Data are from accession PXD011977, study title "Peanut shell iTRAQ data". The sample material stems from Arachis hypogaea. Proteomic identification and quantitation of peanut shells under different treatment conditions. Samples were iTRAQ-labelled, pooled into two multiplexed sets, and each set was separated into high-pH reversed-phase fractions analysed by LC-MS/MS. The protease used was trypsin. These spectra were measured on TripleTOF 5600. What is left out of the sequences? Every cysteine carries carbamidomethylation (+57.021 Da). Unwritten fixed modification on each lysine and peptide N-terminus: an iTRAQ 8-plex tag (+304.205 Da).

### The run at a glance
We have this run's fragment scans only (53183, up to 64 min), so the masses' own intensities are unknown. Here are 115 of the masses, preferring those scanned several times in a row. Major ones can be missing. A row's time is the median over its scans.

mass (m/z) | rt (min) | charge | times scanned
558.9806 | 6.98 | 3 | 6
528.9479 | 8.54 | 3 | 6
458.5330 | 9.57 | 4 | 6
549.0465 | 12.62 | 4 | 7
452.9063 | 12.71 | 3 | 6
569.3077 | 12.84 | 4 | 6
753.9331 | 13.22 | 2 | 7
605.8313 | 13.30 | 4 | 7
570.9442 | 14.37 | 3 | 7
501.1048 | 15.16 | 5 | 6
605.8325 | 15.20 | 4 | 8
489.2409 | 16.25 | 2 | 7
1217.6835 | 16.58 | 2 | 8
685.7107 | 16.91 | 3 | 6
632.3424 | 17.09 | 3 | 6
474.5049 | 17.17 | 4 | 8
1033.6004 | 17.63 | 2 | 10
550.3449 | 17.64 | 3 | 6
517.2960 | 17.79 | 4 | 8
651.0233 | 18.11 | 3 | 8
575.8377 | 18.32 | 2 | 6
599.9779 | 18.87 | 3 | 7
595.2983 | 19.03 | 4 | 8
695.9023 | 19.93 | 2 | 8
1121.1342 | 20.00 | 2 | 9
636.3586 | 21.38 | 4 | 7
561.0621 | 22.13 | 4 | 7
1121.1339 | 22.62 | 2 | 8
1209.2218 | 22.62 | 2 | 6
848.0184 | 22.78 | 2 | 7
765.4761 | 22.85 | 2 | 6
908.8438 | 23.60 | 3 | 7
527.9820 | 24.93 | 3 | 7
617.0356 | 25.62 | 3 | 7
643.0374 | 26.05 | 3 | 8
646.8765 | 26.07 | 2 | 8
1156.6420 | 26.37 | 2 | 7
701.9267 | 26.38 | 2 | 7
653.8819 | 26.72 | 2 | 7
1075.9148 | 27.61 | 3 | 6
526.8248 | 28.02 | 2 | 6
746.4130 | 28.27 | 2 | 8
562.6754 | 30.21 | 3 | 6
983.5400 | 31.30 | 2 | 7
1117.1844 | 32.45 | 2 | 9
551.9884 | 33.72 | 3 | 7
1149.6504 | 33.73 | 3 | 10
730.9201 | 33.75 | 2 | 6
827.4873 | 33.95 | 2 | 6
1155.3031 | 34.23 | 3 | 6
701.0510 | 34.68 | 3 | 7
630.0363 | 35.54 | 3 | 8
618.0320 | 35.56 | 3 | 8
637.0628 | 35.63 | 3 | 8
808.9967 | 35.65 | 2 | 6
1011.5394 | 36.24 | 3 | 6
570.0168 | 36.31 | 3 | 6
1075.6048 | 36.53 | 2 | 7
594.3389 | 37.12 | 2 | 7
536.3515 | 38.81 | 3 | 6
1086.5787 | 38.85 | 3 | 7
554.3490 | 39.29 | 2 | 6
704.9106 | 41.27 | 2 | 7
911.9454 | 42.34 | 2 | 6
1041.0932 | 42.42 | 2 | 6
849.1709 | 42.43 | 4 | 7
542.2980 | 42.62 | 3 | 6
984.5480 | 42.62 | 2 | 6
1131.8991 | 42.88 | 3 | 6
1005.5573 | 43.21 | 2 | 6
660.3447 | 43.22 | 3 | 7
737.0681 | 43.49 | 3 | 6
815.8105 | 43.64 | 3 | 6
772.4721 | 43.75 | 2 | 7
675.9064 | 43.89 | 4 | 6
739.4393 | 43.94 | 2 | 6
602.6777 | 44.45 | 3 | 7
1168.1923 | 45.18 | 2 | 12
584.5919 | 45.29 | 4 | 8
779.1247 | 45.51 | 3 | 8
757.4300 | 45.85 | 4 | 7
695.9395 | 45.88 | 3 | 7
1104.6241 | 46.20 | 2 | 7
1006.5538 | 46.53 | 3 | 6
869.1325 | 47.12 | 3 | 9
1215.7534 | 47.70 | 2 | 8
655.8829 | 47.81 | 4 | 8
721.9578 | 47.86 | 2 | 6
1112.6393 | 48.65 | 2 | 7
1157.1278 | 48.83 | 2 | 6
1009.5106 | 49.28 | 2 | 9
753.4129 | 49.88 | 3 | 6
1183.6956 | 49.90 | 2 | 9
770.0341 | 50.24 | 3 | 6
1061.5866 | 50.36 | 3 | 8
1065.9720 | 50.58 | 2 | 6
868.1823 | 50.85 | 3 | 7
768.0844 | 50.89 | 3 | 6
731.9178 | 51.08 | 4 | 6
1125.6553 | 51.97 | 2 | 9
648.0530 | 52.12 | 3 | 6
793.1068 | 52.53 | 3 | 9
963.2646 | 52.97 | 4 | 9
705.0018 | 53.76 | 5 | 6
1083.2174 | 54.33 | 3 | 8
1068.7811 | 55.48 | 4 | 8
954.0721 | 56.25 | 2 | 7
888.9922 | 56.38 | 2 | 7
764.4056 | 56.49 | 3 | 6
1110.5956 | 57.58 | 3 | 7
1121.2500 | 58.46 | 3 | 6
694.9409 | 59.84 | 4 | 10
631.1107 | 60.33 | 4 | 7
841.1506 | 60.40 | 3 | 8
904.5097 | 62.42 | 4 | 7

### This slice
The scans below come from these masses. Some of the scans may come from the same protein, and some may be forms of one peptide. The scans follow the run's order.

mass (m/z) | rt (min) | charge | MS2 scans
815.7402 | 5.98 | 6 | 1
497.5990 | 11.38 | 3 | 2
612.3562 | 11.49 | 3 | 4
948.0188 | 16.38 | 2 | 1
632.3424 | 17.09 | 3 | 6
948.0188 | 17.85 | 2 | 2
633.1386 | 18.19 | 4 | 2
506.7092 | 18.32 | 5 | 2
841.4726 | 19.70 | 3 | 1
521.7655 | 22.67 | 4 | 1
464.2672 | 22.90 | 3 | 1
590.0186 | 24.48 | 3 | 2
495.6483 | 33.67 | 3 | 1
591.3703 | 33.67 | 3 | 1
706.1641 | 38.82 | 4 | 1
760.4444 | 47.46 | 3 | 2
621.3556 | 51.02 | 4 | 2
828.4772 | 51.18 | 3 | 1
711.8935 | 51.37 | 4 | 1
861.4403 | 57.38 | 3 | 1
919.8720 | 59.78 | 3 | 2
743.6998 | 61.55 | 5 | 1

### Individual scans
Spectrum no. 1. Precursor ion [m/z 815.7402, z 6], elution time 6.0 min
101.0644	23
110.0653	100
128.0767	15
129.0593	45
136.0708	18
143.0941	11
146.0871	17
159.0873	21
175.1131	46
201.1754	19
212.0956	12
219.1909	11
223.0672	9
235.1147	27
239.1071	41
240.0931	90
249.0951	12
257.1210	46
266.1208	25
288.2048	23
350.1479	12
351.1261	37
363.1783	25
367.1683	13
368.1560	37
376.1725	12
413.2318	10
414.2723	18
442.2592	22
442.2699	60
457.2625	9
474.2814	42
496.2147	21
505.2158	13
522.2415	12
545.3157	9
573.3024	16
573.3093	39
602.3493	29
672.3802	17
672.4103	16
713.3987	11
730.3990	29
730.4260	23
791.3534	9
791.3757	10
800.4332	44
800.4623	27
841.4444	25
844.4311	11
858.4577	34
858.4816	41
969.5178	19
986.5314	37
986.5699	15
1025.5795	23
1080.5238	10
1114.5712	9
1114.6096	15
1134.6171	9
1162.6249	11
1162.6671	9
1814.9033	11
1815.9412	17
Possible peptides:
- HMVQPQHPHQYQHYQQNQQQHQQQQQQQQQQQWLR [0.90]
From: RNA helicase (Ahy_B04g071986, A0A444ZM60)
Peak annotations: 442.2699: b1, 800.4332: b4, 474.2814: y3, 573.3093: b2, 986.5314: y7, 858.4577: y6, 602.3493: y4, 730.3990: y5, 363.1783: internal PQH, 841.4444: y6-NH3, 288.2048: y2, 414.2723: a1, 672.3802: b3, 573.3024: b7-NH3++, 522.2415: internal QQQH, 1162.6249: b7, 844.4311: b11++, 791.3757: b16+++, 791.3534: internal PHQYQH, 1134.6171: a7, 1114.5712: y8, 545.3157: a2, 457.2625: y3-NH3

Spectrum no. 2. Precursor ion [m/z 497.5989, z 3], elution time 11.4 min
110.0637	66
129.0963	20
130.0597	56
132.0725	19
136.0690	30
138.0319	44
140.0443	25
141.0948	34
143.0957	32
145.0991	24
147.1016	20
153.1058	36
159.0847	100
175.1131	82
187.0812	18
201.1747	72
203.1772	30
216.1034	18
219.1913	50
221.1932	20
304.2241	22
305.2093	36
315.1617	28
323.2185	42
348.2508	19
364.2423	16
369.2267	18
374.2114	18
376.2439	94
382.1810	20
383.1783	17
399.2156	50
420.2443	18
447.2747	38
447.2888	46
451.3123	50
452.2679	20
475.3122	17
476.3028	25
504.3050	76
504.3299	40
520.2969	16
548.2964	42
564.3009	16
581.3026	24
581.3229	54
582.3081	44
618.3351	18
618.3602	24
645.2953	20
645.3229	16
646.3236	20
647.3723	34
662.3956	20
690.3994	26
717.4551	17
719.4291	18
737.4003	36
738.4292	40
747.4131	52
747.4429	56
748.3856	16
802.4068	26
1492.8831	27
Possible peptides:
- AAGWGVM(+15.99)VSHR [0.99]
From: phosphopyruvate hydratase (Ahy_B10g105156, A0A444X7E6)
Peak annotations: 376.2439: b1, 504.3050: b3, 581.3229: y5-CH4SO, 747.4131: b5, 399.2156: y3, 447.2888: b2, 690.3994: b4, 382.1810: y3-NH3, 662.3956: a4, 348.2508: a1, 645.3229: y5

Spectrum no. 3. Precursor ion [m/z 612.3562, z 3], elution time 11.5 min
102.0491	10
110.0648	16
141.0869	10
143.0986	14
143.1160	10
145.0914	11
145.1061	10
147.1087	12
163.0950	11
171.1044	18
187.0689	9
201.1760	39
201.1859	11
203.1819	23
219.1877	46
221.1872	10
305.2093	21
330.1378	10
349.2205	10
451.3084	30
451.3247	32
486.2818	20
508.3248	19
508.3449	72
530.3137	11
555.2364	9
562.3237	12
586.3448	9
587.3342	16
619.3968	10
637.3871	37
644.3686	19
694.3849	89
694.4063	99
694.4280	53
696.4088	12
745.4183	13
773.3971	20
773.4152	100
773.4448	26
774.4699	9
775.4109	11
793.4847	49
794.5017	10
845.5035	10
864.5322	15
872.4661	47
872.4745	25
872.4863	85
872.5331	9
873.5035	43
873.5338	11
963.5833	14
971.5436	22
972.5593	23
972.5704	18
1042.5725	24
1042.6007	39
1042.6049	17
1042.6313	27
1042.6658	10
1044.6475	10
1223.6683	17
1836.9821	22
Possible peptides:
- PQGGEVVAVGEGK [0.99]
From: a variant or close relative of 20 kDa chaperonin, chloroplastic (Ahy_B03g065281, A0A445A189)
Peak annotations: 773.4152: b5, 694.4063: y4, 508.3449: y2, 793.4847: y5, 637.3871: y3, 451.3247: y1, 872.4745: b6, 1042.5725: b8, 971.5436: b7, 644.3686: b4, 587.3342: b3, 963.5833: y7, 745.4183: a5, 530.3137: b2, 1044.6475: y8-H2O

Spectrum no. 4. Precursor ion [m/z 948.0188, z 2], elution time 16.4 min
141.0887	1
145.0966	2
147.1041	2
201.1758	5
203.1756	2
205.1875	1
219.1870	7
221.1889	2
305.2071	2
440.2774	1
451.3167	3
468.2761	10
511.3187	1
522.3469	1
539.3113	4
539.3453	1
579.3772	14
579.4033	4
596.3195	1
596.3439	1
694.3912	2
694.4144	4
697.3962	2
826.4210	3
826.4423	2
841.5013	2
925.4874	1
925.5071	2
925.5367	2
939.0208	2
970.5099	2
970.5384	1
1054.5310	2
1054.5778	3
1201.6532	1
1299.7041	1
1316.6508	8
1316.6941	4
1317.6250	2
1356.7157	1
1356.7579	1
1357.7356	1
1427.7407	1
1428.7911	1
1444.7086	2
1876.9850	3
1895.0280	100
Possible peptides:
- YAGTEVEFN(+0.98)GAK [0.99]
From: 20 kDa chaperonin, chloroplastic (Ahy_B03g065281, A0A445A189)
Peak annotations: 579.3772: y3, 468.2761: b1, 1316.6508: b9, 539.3113: b2, 694.4144: y4, 826.4210: b5, 451.3167: y1, 1054.5310: b7, 1444.7086: b11, 970.5099: y6, 440.2774: a1, 1427.7407: y11, 596.3439: b3, 511.3187: a2, 522.3469: y2, 1356.7157: y10, 925.4874: b6

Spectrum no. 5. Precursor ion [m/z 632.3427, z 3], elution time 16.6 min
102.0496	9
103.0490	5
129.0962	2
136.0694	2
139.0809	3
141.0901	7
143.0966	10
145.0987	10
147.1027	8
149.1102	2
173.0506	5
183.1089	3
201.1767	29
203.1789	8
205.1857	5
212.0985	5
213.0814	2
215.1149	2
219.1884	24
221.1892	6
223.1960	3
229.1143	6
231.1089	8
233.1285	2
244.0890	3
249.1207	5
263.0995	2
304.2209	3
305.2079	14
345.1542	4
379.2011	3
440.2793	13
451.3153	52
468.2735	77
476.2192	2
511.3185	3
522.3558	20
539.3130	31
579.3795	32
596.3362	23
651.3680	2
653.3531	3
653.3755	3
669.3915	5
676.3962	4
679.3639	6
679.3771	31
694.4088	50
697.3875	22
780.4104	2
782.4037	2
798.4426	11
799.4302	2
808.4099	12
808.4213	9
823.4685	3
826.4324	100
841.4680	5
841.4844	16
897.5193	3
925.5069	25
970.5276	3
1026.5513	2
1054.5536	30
Same neutral mass as scan 4, in a different charge state and at about the same time. The peaks in common include scan 4's b5, b6, b7, y1, y2, y3, y4 and y6.
Possible peptides:
- YAGTEVEFN(+0.98)GAK [0.99]
From: 20 kDa chaperonin, chloroplastic (Ahy_B03g065281, A0A445A189)
Peak annotations: 826.4324: b5, 468.2735: b1, 451.3153: y1, 694.4088: y4, 579.3795: y3, 539.3130: b2, 679.3771: b4-H2O, 1054.5536: b7, 925.5069: b6, 596.3362: b3, 697.3875: b4, 522.3558: y2, 440.2793: a1, 808.4099: b5-H2O, 669.3915: a4, 841.4680: y5, 676.3962: y4-H2O, 970.5276: y6, 511.3185: a2, 1026.5513: a7

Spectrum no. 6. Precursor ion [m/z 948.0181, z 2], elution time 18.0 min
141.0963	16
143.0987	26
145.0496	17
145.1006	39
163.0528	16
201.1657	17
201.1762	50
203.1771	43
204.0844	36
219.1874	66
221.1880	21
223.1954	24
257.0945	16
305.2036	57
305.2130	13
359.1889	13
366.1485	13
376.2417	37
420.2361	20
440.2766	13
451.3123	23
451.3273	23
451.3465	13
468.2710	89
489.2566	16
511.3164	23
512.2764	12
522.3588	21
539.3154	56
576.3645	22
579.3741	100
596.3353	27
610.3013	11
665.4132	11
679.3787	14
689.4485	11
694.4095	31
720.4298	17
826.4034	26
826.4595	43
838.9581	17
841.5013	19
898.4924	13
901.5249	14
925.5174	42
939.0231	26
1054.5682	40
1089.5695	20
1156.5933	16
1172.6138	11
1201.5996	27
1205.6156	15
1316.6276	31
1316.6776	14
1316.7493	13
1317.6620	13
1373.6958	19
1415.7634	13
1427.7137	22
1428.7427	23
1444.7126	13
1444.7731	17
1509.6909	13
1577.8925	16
Same precursor as scan 4, but 2 min later. Shared peaks include scan 4's b3, b9, b11, y1, y2, y3, y4 and y11.
Possible peptides:
- YAGTEVEFN(+0.98)GAK [0.99]
From: 20 kDa chaperonin, chloroplastic (Ahy_B03g065281, A0A445A189)
Peak annotations: 579.3741: y3, 468.2710: b1, 539.3154: b2, 694.4095: y4, 1316.6276: b9, 596.3353: b3, 1201.5996: b8, 451.3123: y1, 511.3164: a2, 1427.7137: y11, 522.3588: y2, 679.3787: b4-H2O, 305.2130: intact tag, 1444.7126: b11, 440.2766: a1

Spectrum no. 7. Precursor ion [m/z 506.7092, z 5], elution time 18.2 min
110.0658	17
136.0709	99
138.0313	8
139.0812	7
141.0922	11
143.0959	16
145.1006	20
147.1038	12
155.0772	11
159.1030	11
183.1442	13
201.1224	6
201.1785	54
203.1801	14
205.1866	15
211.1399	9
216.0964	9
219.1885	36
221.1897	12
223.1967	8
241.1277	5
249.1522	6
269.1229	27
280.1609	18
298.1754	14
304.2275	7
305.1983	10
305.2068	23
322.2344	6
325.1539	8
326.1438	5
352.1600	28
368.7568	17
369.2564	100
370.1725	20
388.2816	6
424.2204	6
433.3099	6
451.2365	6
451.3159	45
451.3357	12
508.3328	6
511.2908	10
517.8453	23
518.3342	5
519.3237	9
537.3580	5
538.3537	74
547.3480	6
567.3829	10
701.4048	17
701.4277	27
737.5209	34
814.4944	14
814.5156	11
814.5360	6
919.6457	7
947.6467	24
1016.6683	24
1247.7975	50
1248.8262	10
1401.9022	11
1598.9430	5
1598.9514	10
Possible peptides:
- KPLSVNPGNTVLYSK [0.99]
From: 20 kDa chaperonin, chloroplastic (Ahy_B03g065281, A0A445A189)
Peak annotations: 369.2564: b1++, 538.3537: y2, 1247.7975: b6, 451.3159: y1, 737.5209: b1, 269.1229: internal NPG, 701.4277: b8++, 1016.6683: b4-H2O, 947.6467: b3, 517.8453: b4++, 370.1725: internal PGNT, 701.4048: y3, 298.1754: internal PLS, 814.4944: y4, 567.3829: b5++, 1598.9514: b10-H2O, 919.6457: a3

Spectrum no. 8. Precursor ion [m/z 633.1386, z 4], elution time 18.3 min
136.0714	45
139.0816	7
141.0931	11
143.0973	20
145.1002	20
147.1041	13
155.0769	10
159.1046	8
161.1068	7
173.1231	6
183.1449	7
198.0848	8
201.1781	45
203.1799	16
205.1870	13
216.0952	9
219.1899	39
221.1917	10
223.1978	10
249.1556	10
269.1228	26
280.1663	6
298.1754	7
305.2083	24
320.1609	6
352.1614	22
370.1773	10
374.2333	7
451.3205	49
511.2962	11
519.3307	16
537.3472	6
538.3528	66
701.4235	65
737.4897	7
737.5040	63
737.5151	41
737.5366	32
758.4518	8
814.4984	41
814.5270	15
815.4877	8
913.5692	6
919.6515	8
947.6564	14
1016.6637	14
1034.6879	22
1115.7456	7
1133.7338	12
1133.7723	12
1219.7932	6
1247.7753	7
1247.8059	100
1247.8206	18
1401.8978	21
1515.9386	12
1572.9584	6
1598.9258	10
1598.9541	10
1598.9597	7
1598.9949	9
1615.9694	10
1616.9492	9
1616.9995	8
The same neutral mass as scan 7, at another charge and at about the same time. The peaks in common include that scan's b1, b3, b6, y1, y2 and y4.
Possible peptides:
- KPLSVNPGNTVLYSK [0.99]
From: 20 kDa chaperonin, chloroplastic (Ahy_B03g065281, A0A445A189)
Peak annotations: 1247.8059: b6, 538.3528: y2, 701.4235: y3, 451.3205: y1, 737.5151: b1, 814.4984: y4, 1034.6879: b4, 1016.6637: b4-H2O, 947.6564: b3, 1515.9386: b9, 1133.7338: b5, 1598.9541: b10-H2O, 1616.9492: b10, 758.4518: b9++, 919.6515: a3, 298.1754: internal PLS, 1115.7456: b5-H2O, 280.1663: internal PLS-H2O, 913.5692: y5

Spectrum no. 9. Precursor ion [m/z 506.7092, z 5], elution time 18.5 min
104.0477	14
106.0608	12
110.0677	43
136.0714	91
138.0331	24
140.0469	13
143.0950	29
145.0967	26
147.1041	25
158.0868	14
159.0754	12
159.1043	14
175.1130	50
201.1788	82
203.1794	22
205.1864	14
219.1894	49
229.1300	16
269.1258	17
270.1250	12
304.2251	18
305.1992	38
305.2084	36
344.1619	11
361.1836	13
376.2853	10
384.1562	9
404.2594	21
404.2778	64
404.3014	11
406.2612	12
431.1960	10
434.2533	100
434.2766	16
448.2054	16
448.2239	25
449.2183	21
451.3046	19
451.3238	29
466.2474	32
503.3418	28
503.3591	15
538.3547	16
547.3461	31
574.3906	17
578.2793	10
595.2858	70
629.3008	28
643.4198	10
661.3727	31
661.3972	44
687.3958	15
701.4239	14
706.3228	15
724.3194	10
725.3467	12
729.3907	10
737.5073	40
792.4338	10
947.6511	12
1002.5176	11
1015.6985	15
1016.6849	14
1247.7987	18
Same precursor as scan 7 and at about the same time. Recurring here: scan 7's b1, b3, b6, y1 and y2.
Possible peptides:
- KPLSVNPGNTVLYSK [0.90]
From: 20 kDa chaperonin, chloroplastic (Ahy_B03g065281, A0A445A189)
Peak annotations: 737.5073: b1, 451.3238: y1, 1247.7987: b6, 538.3547: y2, 701.4239: y3, 1016.6849: b4-H2O, 947.6511: b3

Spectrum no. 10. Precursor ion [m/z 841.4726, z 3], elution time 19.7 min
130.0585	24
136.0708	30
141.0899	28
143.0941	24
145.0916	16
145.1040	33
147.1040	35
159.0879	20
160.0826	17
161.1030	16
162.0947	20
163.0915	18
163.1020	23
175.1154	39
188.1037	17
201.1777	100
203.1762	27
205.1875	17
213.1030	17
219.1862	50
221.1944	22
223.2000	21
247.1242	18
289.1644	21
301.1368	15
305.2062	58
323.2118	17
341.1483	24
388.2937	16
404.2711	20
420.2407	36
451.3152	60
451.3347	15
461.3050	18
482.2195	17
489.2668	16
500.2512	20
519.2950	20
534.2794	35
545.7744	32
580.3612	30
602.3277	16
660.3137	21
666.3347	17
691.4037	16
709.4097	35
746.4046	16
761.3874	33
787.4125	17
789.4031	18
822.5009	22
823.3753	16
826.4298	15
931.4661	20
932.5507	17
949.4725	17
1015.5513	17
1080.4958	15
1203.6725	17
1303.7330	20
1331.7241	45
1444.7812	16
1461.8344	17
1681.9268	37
Possible peptides:
- VDRDADNLQLQQLEEK [0.95]
From: FHA domain-containing protein (Ahy_A08g040840, A0A445C0R4)
Peak annotations: 451.3152: y1, 709.4097: y3, 545.7744: b7++, 580.3612: y2, 822.5009: y4, 932.5507: y5-H2O, 666.3347: b9++, 602.3277: b8++, 691.4037: y3-H2O, 1444.7812: b10

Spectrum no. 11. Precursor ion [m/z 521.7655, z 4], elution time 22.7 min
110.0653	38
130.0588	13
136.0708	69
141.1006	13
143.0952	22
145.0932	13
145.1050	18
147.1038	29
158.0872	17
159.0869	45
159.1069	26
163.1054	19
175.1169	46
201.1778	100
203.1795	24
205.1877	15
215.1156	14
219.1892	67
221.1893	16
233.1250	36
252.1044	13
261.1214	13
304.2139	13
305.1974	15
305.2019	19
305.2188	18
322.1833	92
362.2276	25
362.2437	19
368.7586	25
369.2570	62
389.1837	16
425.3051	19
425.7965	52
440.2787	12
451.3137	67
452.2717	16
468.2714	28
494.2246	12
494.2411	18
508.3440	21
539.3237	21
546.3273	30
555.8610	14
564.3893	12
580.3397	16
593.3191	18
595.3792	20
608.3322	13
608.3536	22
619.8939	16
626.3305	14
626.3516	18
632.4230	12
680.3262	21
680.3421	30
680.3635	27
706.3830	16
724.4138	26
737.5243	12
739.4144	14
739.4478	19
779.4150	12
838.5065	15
Possible peptides:
- GPSIWDTFTHNHPDR [0.45]
From: Beta-glucosidase (Ahy_A08g040698, A0A445C024), if the peptide is right
Peak annotations: 175.1169: y1, 546.3273: b3, 362.2276: b1

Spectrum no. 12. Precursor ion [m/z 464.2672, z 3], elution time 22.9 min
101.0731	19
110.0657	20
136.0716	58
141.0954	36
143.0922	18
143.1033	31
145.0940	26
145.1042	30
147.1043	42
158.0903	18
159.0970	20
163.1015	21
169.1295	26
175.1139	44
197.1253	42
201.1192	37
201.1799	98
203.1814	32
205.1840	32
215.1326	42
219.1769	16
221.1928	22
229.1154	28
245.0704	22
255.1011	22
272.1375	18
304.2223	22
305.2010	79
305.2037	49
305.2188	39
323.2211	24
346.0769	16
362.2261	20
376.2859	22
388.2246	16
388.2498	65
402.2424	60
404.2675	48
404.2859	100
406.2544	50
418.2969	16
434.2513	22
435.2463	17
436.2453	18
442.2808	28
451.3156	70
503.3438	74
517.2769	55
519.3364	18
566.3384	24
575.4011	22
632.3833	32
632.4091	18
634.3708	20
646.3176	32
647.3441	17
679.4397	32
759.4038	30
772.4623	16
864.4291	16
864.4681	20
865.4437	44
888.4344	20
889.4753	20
Possible peptides:
- VVELEDINR [0.99]
From: RuvB-like helicase (Ahy_B07g088865, A0A444YFM1)
Peak annotations: 404.2859: b1, 503.3438: b2, 402.2424: y3, 517.2769: y4, 646.3176: y5, 632.3833: b3, 759.4038: y6, 376.2859: a1, 888.4344: y7, 158.0903: y1-NH3, 272.1375: y2-NH3

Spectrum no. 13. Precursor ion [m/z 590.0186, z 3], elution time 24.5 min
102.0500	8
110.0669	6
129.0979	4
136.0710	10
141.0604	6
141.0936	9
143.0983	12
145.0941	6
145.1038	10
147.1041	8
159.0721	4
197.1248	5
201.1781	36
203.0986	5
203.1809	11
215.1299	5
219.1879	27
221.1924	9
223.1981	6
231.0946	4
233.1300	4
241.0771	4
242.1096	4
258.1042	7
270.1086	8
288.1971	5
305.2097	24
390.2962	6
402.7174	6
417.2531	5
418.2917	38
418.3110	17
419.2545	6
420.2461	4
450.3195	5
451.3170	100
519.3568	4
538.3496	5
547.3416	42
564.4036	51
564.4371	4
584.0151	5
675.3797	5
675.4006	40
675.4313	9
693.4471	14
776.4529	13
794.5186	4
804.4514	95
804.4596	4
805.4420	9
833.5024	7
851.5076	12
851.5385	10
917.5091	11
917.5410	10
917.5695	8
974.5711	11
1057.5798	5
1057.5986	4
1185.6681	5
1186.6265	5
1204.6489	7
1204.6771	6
Possible peptides:
- IEQELGTEIK [0.95]
From: RNA helicase (Ahy_B04g071986, A0A444ZM60)
Peak annotations: 451.3170: y1, 804.4514: b4, 564.4036: y2, 547.3416: b2, 675.4006: b3, 418.2917: b1, 693.4471: y3, 776.4529: a4, 851.5076: y5, 917.5091: b5, 675.4313: y3-H2O, 1204.6489: b8, 833.5024: y5-H2O, 1204.6771: y8-NH3, 390.2962: a1, 584.0151: precursor-H2O+++, 417.2531: y5-H2O++, 1057.5798: b7-H2O, 1186.6265: b8-H2O

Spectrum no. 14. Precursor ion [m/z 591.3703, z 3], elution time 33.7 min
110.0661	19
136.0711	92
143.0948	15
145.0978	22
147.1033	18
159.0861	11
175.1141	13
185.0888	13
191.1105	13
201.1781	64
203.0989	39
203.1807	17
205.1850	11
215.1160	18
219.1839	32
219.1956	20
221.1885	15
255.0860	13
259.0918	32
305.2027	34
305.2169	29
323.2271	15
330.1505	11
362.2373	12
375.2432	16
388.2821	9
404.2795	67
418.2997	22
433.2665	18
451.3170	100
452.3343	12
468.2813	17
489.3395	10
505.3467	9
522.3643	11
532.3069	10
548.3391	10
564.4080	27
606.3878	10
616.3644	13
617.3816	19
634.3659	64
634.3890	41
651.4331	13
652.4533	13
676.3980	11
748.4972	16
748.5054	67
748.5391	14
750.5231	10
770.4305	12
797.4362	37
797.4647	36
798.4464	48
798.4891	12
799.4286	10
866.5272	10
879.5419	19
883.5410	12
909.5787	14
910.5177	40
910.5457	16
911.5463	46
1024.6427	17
Possible peptides:
- LSLEYLPSLK with an M+1 precursor [0.90]
- LSELYLPSLK with an M+1 precursor [0.10]
These differ by one swap of neighbours.
From: AAA+ ATPase domain-containing protein (Ahy_A02g008700, A0A445EEY1)
Peak annotations for the leading candidate: 451.3170: y1, 910.5177: b5, 305.2169: intact tag, 564.4080: y2, 418.2997: b1, 1024.6427: y6, 748.4972: y4, 651.4331: y3

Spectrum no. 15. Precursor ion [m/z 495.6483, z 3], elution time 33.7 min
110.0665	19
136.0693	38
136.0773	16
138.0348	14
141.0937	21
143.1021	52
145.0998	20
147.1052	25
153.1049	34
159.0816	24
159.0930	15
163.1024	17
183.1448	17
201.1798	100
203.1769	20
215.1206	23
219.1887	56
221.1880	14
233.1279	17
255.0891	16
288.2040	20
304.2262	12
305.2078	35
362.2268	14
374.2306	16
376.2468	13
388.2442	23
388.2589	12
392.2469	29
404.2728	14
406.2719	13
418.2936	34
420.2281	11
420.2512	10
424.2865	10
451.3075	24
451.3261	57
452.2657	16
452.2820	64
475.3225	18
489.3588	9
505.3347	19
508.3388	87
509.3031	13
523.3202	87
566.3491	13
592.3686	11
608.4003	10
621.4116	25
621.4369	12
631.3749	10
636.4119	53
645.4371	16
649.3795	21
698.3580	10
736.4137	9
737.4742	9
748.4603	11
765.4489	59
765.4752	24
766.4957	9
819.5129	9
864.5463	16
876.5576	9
Possible peptides:
- FALEVLGK [0.99]
From: FHA domain-containing protein (Ahy_A08g040840, A0A445C0R4)
Peak annotations: 508.3388: y2, 523.3202: b2, 452.2820: b1, 765.4489: b4, 451.3261: y1, 636.4119: b3, 621.4116: y3, 424.2865: a1, 608.4003: a3

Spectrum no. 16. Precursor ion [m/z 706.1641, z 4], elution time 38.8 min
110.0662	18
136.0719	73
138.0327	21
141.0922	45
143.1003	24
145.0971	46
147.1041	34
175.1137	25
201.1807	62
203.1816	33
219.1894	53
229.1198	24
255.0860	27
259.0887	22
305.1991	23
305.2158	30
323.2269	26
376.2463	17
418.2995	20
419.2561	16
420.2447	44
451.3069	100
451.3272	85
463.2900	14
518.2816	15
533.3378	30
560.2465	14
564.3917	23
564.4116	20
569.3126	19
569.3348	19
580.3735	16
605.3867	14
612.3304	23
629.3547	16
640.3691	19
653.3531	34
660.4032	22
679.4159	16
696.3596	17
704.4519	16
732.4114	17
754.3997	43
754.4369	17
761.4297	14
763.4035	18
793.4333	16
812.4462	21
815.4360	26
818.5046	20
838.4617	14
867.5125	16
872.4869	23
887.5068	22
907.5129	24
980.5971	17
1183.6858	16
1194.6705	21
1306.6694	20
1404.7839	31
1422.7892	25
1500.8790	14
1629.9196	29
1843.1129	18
Possible peptides:
- DIYTGDKVEIVILNASGIHR [0.90]
From: Proteasome subunit beta (Ahy_A02g006243, A0A445E9A2)
Peak annotations: 420.2447: b1, 754.3997: y7, 533.3378: b2, 305.2158: intact tag, 1629.9196: b9, 815.4360: b9++, 569.3126: y5, 640.3691: y6, 1500.8790: b8

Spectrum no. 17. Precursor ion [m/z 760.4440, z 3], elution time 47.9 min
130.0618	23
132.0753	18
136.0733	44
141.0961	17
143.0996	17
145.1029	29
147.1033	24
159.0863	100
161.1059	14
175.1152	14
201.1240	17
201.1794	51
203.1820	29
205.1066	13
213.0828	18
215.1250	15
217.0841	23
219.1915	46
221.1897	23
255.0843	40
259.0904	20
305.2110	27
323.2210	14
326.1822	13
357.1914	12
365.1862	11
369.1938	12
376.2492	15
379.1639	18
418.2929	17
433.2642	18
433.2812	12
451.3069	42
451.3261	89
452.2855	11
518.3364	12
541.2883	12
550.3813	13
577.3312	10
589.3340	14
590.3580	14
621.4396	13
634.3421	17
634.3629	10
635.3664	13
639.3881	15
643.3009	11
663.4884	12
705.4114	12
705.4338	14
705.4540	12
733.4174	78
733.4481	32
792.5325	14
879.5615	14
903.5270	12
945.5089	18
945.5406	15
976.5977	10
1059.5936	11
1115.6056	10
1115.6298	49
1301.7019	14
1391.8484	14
Possible peptides:
- QSGGVPDLGWVSELVK [0.99]
From: C3H1-type domain-containing protein (Ahy_B05g074647, A0A444YZG7)
Peak annotations: 451.3261: y1, 733.4174: b5, 433.2642: b1, 945.5089: b7, 634.3421: b4, 792.5325: y4, 879.5615: y5, 1301.7019: b10, 550.3813: y2, 663.4884: y3, 577.3312: b3, 1115.6056: b9

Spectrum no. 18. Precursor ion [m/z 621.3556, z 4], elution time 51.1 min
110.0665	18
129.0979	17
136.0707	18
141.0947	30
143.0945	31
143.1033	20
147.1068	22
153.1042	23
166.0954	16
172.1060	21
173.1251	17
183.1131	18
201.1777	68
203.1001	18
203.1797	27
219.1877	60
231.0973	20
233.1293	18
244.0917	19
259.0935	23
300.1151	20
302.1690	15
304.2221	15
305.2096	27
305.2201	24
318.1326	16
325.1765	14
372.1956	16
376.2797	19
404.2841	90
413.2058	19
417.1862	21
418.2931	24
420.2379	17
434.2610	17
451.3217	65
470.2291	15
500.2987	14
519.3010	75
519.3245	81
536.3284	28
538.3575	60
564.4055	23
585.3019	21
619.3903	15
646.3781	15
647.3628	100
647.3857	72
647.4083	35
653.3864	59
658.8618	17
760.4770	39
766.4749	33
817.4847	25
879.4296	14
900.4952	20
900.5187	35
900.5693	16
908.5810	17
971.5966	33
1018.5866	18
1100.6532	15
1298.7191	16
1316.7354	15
Possible peptides:
- VNQIGTVTESIQAALDSK [0.90]
From: phosphopyruvate hydratase (Ahy_B10g105156, A0A444X7E6)
Peak annotations: 404.2841: b1, 451.3217: y1, 538.3575: y2, 653.3864: y3, 900.5187: b6-NH3, 766.4749: y4, 1018.5866: y7-H2O, 318.1326: internal TES, 646.3781: b3, 1100.6532: b8-NH3, 1316.7354: b10-NH3

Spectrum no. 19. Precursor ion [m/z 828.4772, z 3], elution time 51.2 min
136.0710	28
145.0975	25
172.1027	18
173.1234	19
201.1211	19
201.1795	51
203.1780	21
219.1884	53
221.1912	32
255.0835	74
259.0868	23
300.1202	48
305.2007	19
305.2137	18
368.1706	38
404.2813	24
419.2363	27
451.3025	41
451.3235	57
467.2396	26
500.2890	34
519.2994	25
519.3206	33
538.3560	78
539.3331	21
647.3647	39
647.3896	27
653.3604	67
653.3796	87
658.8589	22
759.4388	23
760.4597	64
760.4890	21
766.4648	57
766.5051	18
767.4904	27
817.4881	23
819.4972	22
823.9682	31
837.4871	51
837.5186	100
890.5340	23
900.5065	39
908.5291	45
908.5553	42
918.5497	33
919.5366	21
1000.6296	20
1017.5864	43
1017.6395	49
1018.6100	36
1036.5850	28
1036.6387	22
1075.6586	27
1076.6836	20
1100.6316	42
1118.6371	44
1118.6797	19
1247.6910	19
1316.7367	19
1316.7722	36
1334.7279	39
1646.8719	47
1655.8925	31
Compared with scan 18, this peptide measures about 1.02 Da heavier. Recurring here: scan 18's b1, y1, y2, y3 and y4.
Possible peptides:
- VN(+0.98)QIGTVTESIQAALDSK [0.95]
From: phosphopyruvate hydratase (Ahy_B10g105156, A0A444X7E6)
Peak annotations: 653.3796: y3, 538.3560: y2, 760.4597: b4, 766.4648: y4, 451.3235: y1, 837.4871: y5, 1646.8719: b13, 908.5291: y6, 1118.6371: b8, 1017.5864: b7, 1100.6316: b8-H2O, 647.3647: b3, 1334.7279: b10, 900.5065: b6-H2O, 1036.5850: y7, 519.2994: b2, 404.2813: b1, 817.4881: b5, 890.5340: y6-H2O, 819.4972: y5-H2O, 1247.6910: b9, 305.2137: intact tag

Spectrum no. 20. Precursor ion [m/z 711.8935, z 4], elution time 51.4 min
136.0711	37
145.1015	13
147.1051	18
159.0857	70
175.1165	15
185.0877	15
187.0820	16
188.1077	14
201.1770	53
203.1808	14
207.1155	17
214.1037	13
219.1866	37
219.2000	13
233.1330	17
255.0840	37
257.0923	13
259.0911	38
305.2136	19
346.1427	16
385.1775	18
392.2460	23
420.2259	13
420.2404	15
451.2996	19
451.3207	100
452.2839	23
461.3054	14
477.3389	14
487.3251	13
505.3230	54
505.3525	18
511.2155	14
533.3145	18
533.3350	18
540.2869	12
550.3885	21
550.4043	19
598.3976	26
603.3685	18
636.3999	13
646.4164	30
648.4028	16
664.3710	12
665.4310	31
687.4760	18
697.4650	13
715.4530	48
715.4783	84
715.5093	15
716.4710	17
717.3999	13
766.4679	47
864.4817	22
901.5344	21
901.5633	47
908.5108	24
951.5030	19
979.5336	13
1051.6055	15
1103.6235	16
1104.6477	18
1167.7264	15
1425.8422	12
Possible peptides:
- SLPLWMAYGGNDALADVTDVK [0.90]
From: Lipase (Ahy_A09g042183, A0A445BF11)
Peak annotations: 451.3207: y1, 505.3230: b2, 715.4530: b4, 766.4679: y4, 392.2460: b1, 901.5344: b5, 550.3885: y2, 305.2136: intact tag, 687.4760: a4, 1103.6235: b7, 1051.6055: y7, 477.3389: a2, 697.4650: b4-H2O, 487.3251: b2-H2O

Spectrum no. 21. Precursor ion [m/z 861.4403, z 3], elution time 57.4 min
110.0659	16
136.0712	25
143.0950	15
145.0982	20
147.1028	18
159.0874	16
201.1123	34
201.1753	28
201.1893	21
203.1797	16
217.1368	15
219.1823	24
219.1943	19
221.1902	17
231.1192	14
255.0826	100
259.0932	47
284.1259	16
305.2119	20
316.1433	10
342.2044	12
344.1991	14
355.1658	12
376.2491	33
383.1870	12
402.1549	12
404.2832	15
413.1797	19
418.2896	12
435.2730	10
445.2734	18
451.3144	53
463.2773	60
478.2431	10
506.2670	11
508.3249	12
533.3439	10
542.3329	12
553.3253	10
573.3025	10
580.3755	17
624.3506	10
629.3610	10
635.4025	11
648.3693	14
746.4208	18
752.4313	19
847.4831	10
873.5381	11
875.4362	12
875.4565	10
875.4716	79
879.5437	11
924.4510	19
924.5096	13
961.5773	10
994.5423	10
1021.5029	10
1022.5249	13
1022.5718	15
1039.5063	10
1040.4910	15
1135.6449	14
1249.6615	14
Possible peptides:
- ASPWEFLNFFDGDGDEK [0.99]
From: DUF632 domain-containing protein (Ahy_B06g080318, A0A444YHM4)
Peak annotations: 463.2773: b2, 451.3144: y1, 376.2491: b1, 305.2119: intact tag, 413.1797: internal PWE, 924.4510: y6, 746.4208: b4, 445.2734: b2-H2O, 1249.6615: b8, 1022.5249: b6, 542.3329: b3-H2O, 875.4565: b5

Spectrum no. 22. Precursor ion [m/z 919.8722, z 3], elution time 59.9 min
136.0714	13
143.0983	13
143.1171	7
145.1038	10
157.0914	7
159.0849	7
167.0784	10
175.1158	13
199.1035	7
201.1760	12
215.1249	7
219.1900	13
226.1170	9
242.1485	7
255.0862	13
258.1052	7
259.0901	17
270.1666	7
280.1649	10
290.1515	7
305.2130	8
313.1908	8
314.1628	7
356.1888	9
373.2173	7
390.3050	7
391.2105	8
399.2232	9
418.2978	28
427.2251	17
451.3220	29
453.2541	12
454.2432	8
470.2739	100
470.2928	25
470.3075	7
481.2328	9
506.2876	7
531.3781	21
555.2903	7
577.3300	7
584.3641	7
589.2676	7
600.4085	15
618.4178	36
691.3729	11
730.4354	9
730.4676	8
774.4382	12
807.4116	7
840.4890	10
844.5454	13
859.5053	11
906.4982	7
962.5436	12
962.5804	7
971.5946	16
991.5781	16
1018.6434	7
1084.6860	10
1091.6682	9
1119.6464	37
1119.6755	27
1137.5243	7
Possible peptides:
- LLSPEFQPSIEQLIQFLPPTR [0.90]
From: RNA helicase (Ahy_B04g071986, A0A444ZM60)
Peak annotations: 470.2739: y4, 1119.6464: b7, 618.4178: b3, 418.2978: b1, 531.3781: b2, 991.5781: b6, 600.4085: b3-H2O, 175.1158: y1, 453.2541: y4-NH3, 840.4890: y7-H2O, 730.4354: y6, 356.1888: y3-NH3, 305.2130: intact tag, 373.2173: y3, 390.3050: a1

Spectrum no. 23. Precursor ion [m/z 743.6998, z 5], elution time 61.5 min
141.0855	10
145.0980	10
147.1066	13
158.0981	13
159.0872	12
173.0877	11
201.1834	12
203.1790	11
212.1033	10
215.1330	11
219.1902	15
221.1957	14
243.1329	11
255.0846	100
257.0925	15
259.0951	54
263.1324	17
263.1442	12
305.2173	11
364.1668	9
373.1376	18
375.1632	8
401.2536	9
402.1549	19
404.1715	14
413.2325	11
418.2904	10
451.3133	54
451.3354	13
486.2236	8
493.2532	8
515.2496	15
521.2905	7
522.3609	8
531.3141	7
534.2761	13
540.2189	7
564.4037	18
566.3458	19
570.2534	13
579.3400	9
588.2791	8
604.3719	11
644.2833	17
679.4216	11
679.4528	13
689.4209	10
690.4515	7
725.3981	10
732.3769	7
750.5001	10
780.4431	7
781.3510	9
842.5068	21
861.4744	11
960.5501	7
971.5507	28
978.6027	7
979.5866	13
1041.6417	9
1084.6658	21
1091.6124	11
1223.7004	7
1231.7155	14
Possible peptides: no confident match

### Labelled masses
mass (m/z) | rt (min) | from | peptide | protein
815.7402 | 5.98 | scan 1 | HMVQPQHPHQYQHYQQNQQQHQQQQQQQQQQQWLR | RNA helicase (A0A444ZM60)
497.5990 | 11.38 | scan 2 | AAGWGVM(+15.99)VSHR | phosphopyruvate hydratase (A0A444X7E6)
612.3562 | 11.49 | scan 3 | PQGGEVVAVGEGK | a variant or close relative of 20 kDa chaperonin, chloroplastic (A0A445A189)
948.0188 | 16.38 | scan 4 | YAGTEVEFN(+0.98)GAK | 20 kDa chaperonin, chloroplastic (A0A445A189)
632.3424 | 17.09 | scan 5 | YAGTEVEFN(+0.98)GAK | 20 kDa chaperonin, chloroplastic (A0A445A189)
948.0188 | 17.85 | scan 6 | YAGTEVEFN(+0.98)GAK | 20 kDa chaperonin, chloroplastic (A0A445A189)
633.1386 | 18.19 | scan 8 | KPLSVNPGNTVLYSK | 20 kDa chaperonin, chloroplastic (A0A445A189)
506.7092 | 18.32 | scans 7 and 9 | KPLSVNPGNTVLYSK | 20 kDa chaperonin, chloroplastic (A0A445A189)
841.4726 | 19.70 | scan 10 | VDRDADNLQLQQLEEK | FHA domain-containing protein (A0A445C0R4)
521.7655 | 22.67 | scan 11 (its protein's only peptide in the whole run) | GPSIWDTFTHNHPDR (only a guess) | Beta-glucosidase (A0A445C024), if the peptide is right (rests on one peptide)
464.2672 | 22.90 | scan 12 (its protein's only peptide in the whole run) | VVELEDINR | RuvB-like helicase (A0A444YFM1) (rests on one peptide)
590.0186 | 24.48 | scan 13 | IEQELGTEIK | RNA helicase (A0A444ZM60)
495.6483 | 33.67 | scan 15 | FALEVLGK | FHA domain-containing protein (A0A445C0R4)
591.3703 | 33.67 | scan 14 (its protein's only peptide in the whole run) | LSLEYLPSLK with an M+1 precursor | AAA+ ATPase domain-containing protein (A0A445EEY1) (rests on one peptide)
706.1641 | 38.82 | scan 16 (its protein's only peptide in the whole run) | DIYTGDKVEIVILNASGIHR | Proteasome subunit beta (A0A445E9A2) (rests on one peptide)
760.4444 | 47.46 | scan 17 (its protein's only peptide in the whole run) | QSGGVPDLGWVSELVK | C3H1-type domain-containing protein (A0A444YZG7) (rests on one peptide)
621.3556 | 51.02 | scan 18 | VNQIGTVTESIQAALDSK | phosphopyruvate hydratase (A0A444X7E6)
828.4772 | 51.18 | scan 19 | VN(+0.98)QIGTVTESIQAALDSK | phosphopyruvate hydratase (A0A444X7E6)
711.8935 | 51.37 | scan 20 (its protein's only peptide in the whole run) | SLPLWMAYGGNDALADVTDVK | Lipase (A0A445BF11) (rests on one peptide)
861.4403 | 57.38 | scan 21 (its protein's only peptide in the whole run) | ASPWEFLNFFDGDGDEK | DUF632 domain-containing protein (A0A444YHM4) (rests on one peptide)
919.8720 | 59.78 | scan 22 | LLSPEFQPSIEQLIQFLPPTR | RNA helicase (A0A444ZM60)
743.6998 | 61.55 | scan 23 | unlabelled | -

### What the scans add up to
- Scans 1, 13 and 22: 3 peptides of RNA helicase (Ahy_B04g071986, A0A444ZM60). These scans cover residues 38-72, 284-304 and 482-491 of its 504 residues.
- Scans 2, 18 and 19: 2 peptides of phosphopyruvate hydratase (Ahy_B10g105156, A0A444X7E6). These scans cover residues 404-432 of its 490 residues.
- Scans 3, 4, 5, 6, 7, 8 and 9: 3 peptides of 20 kDa chaperonin, chloroplastic (Ahy_B03g065281, A0A445A189) or of its close relatives.
- Scans 10 and 15: 2 peptides of FHA domain-containing protein (Ahy_A08g040840, A0A445C0R4). These scans cover residues 71-78 and 229-244 of its 341 residues.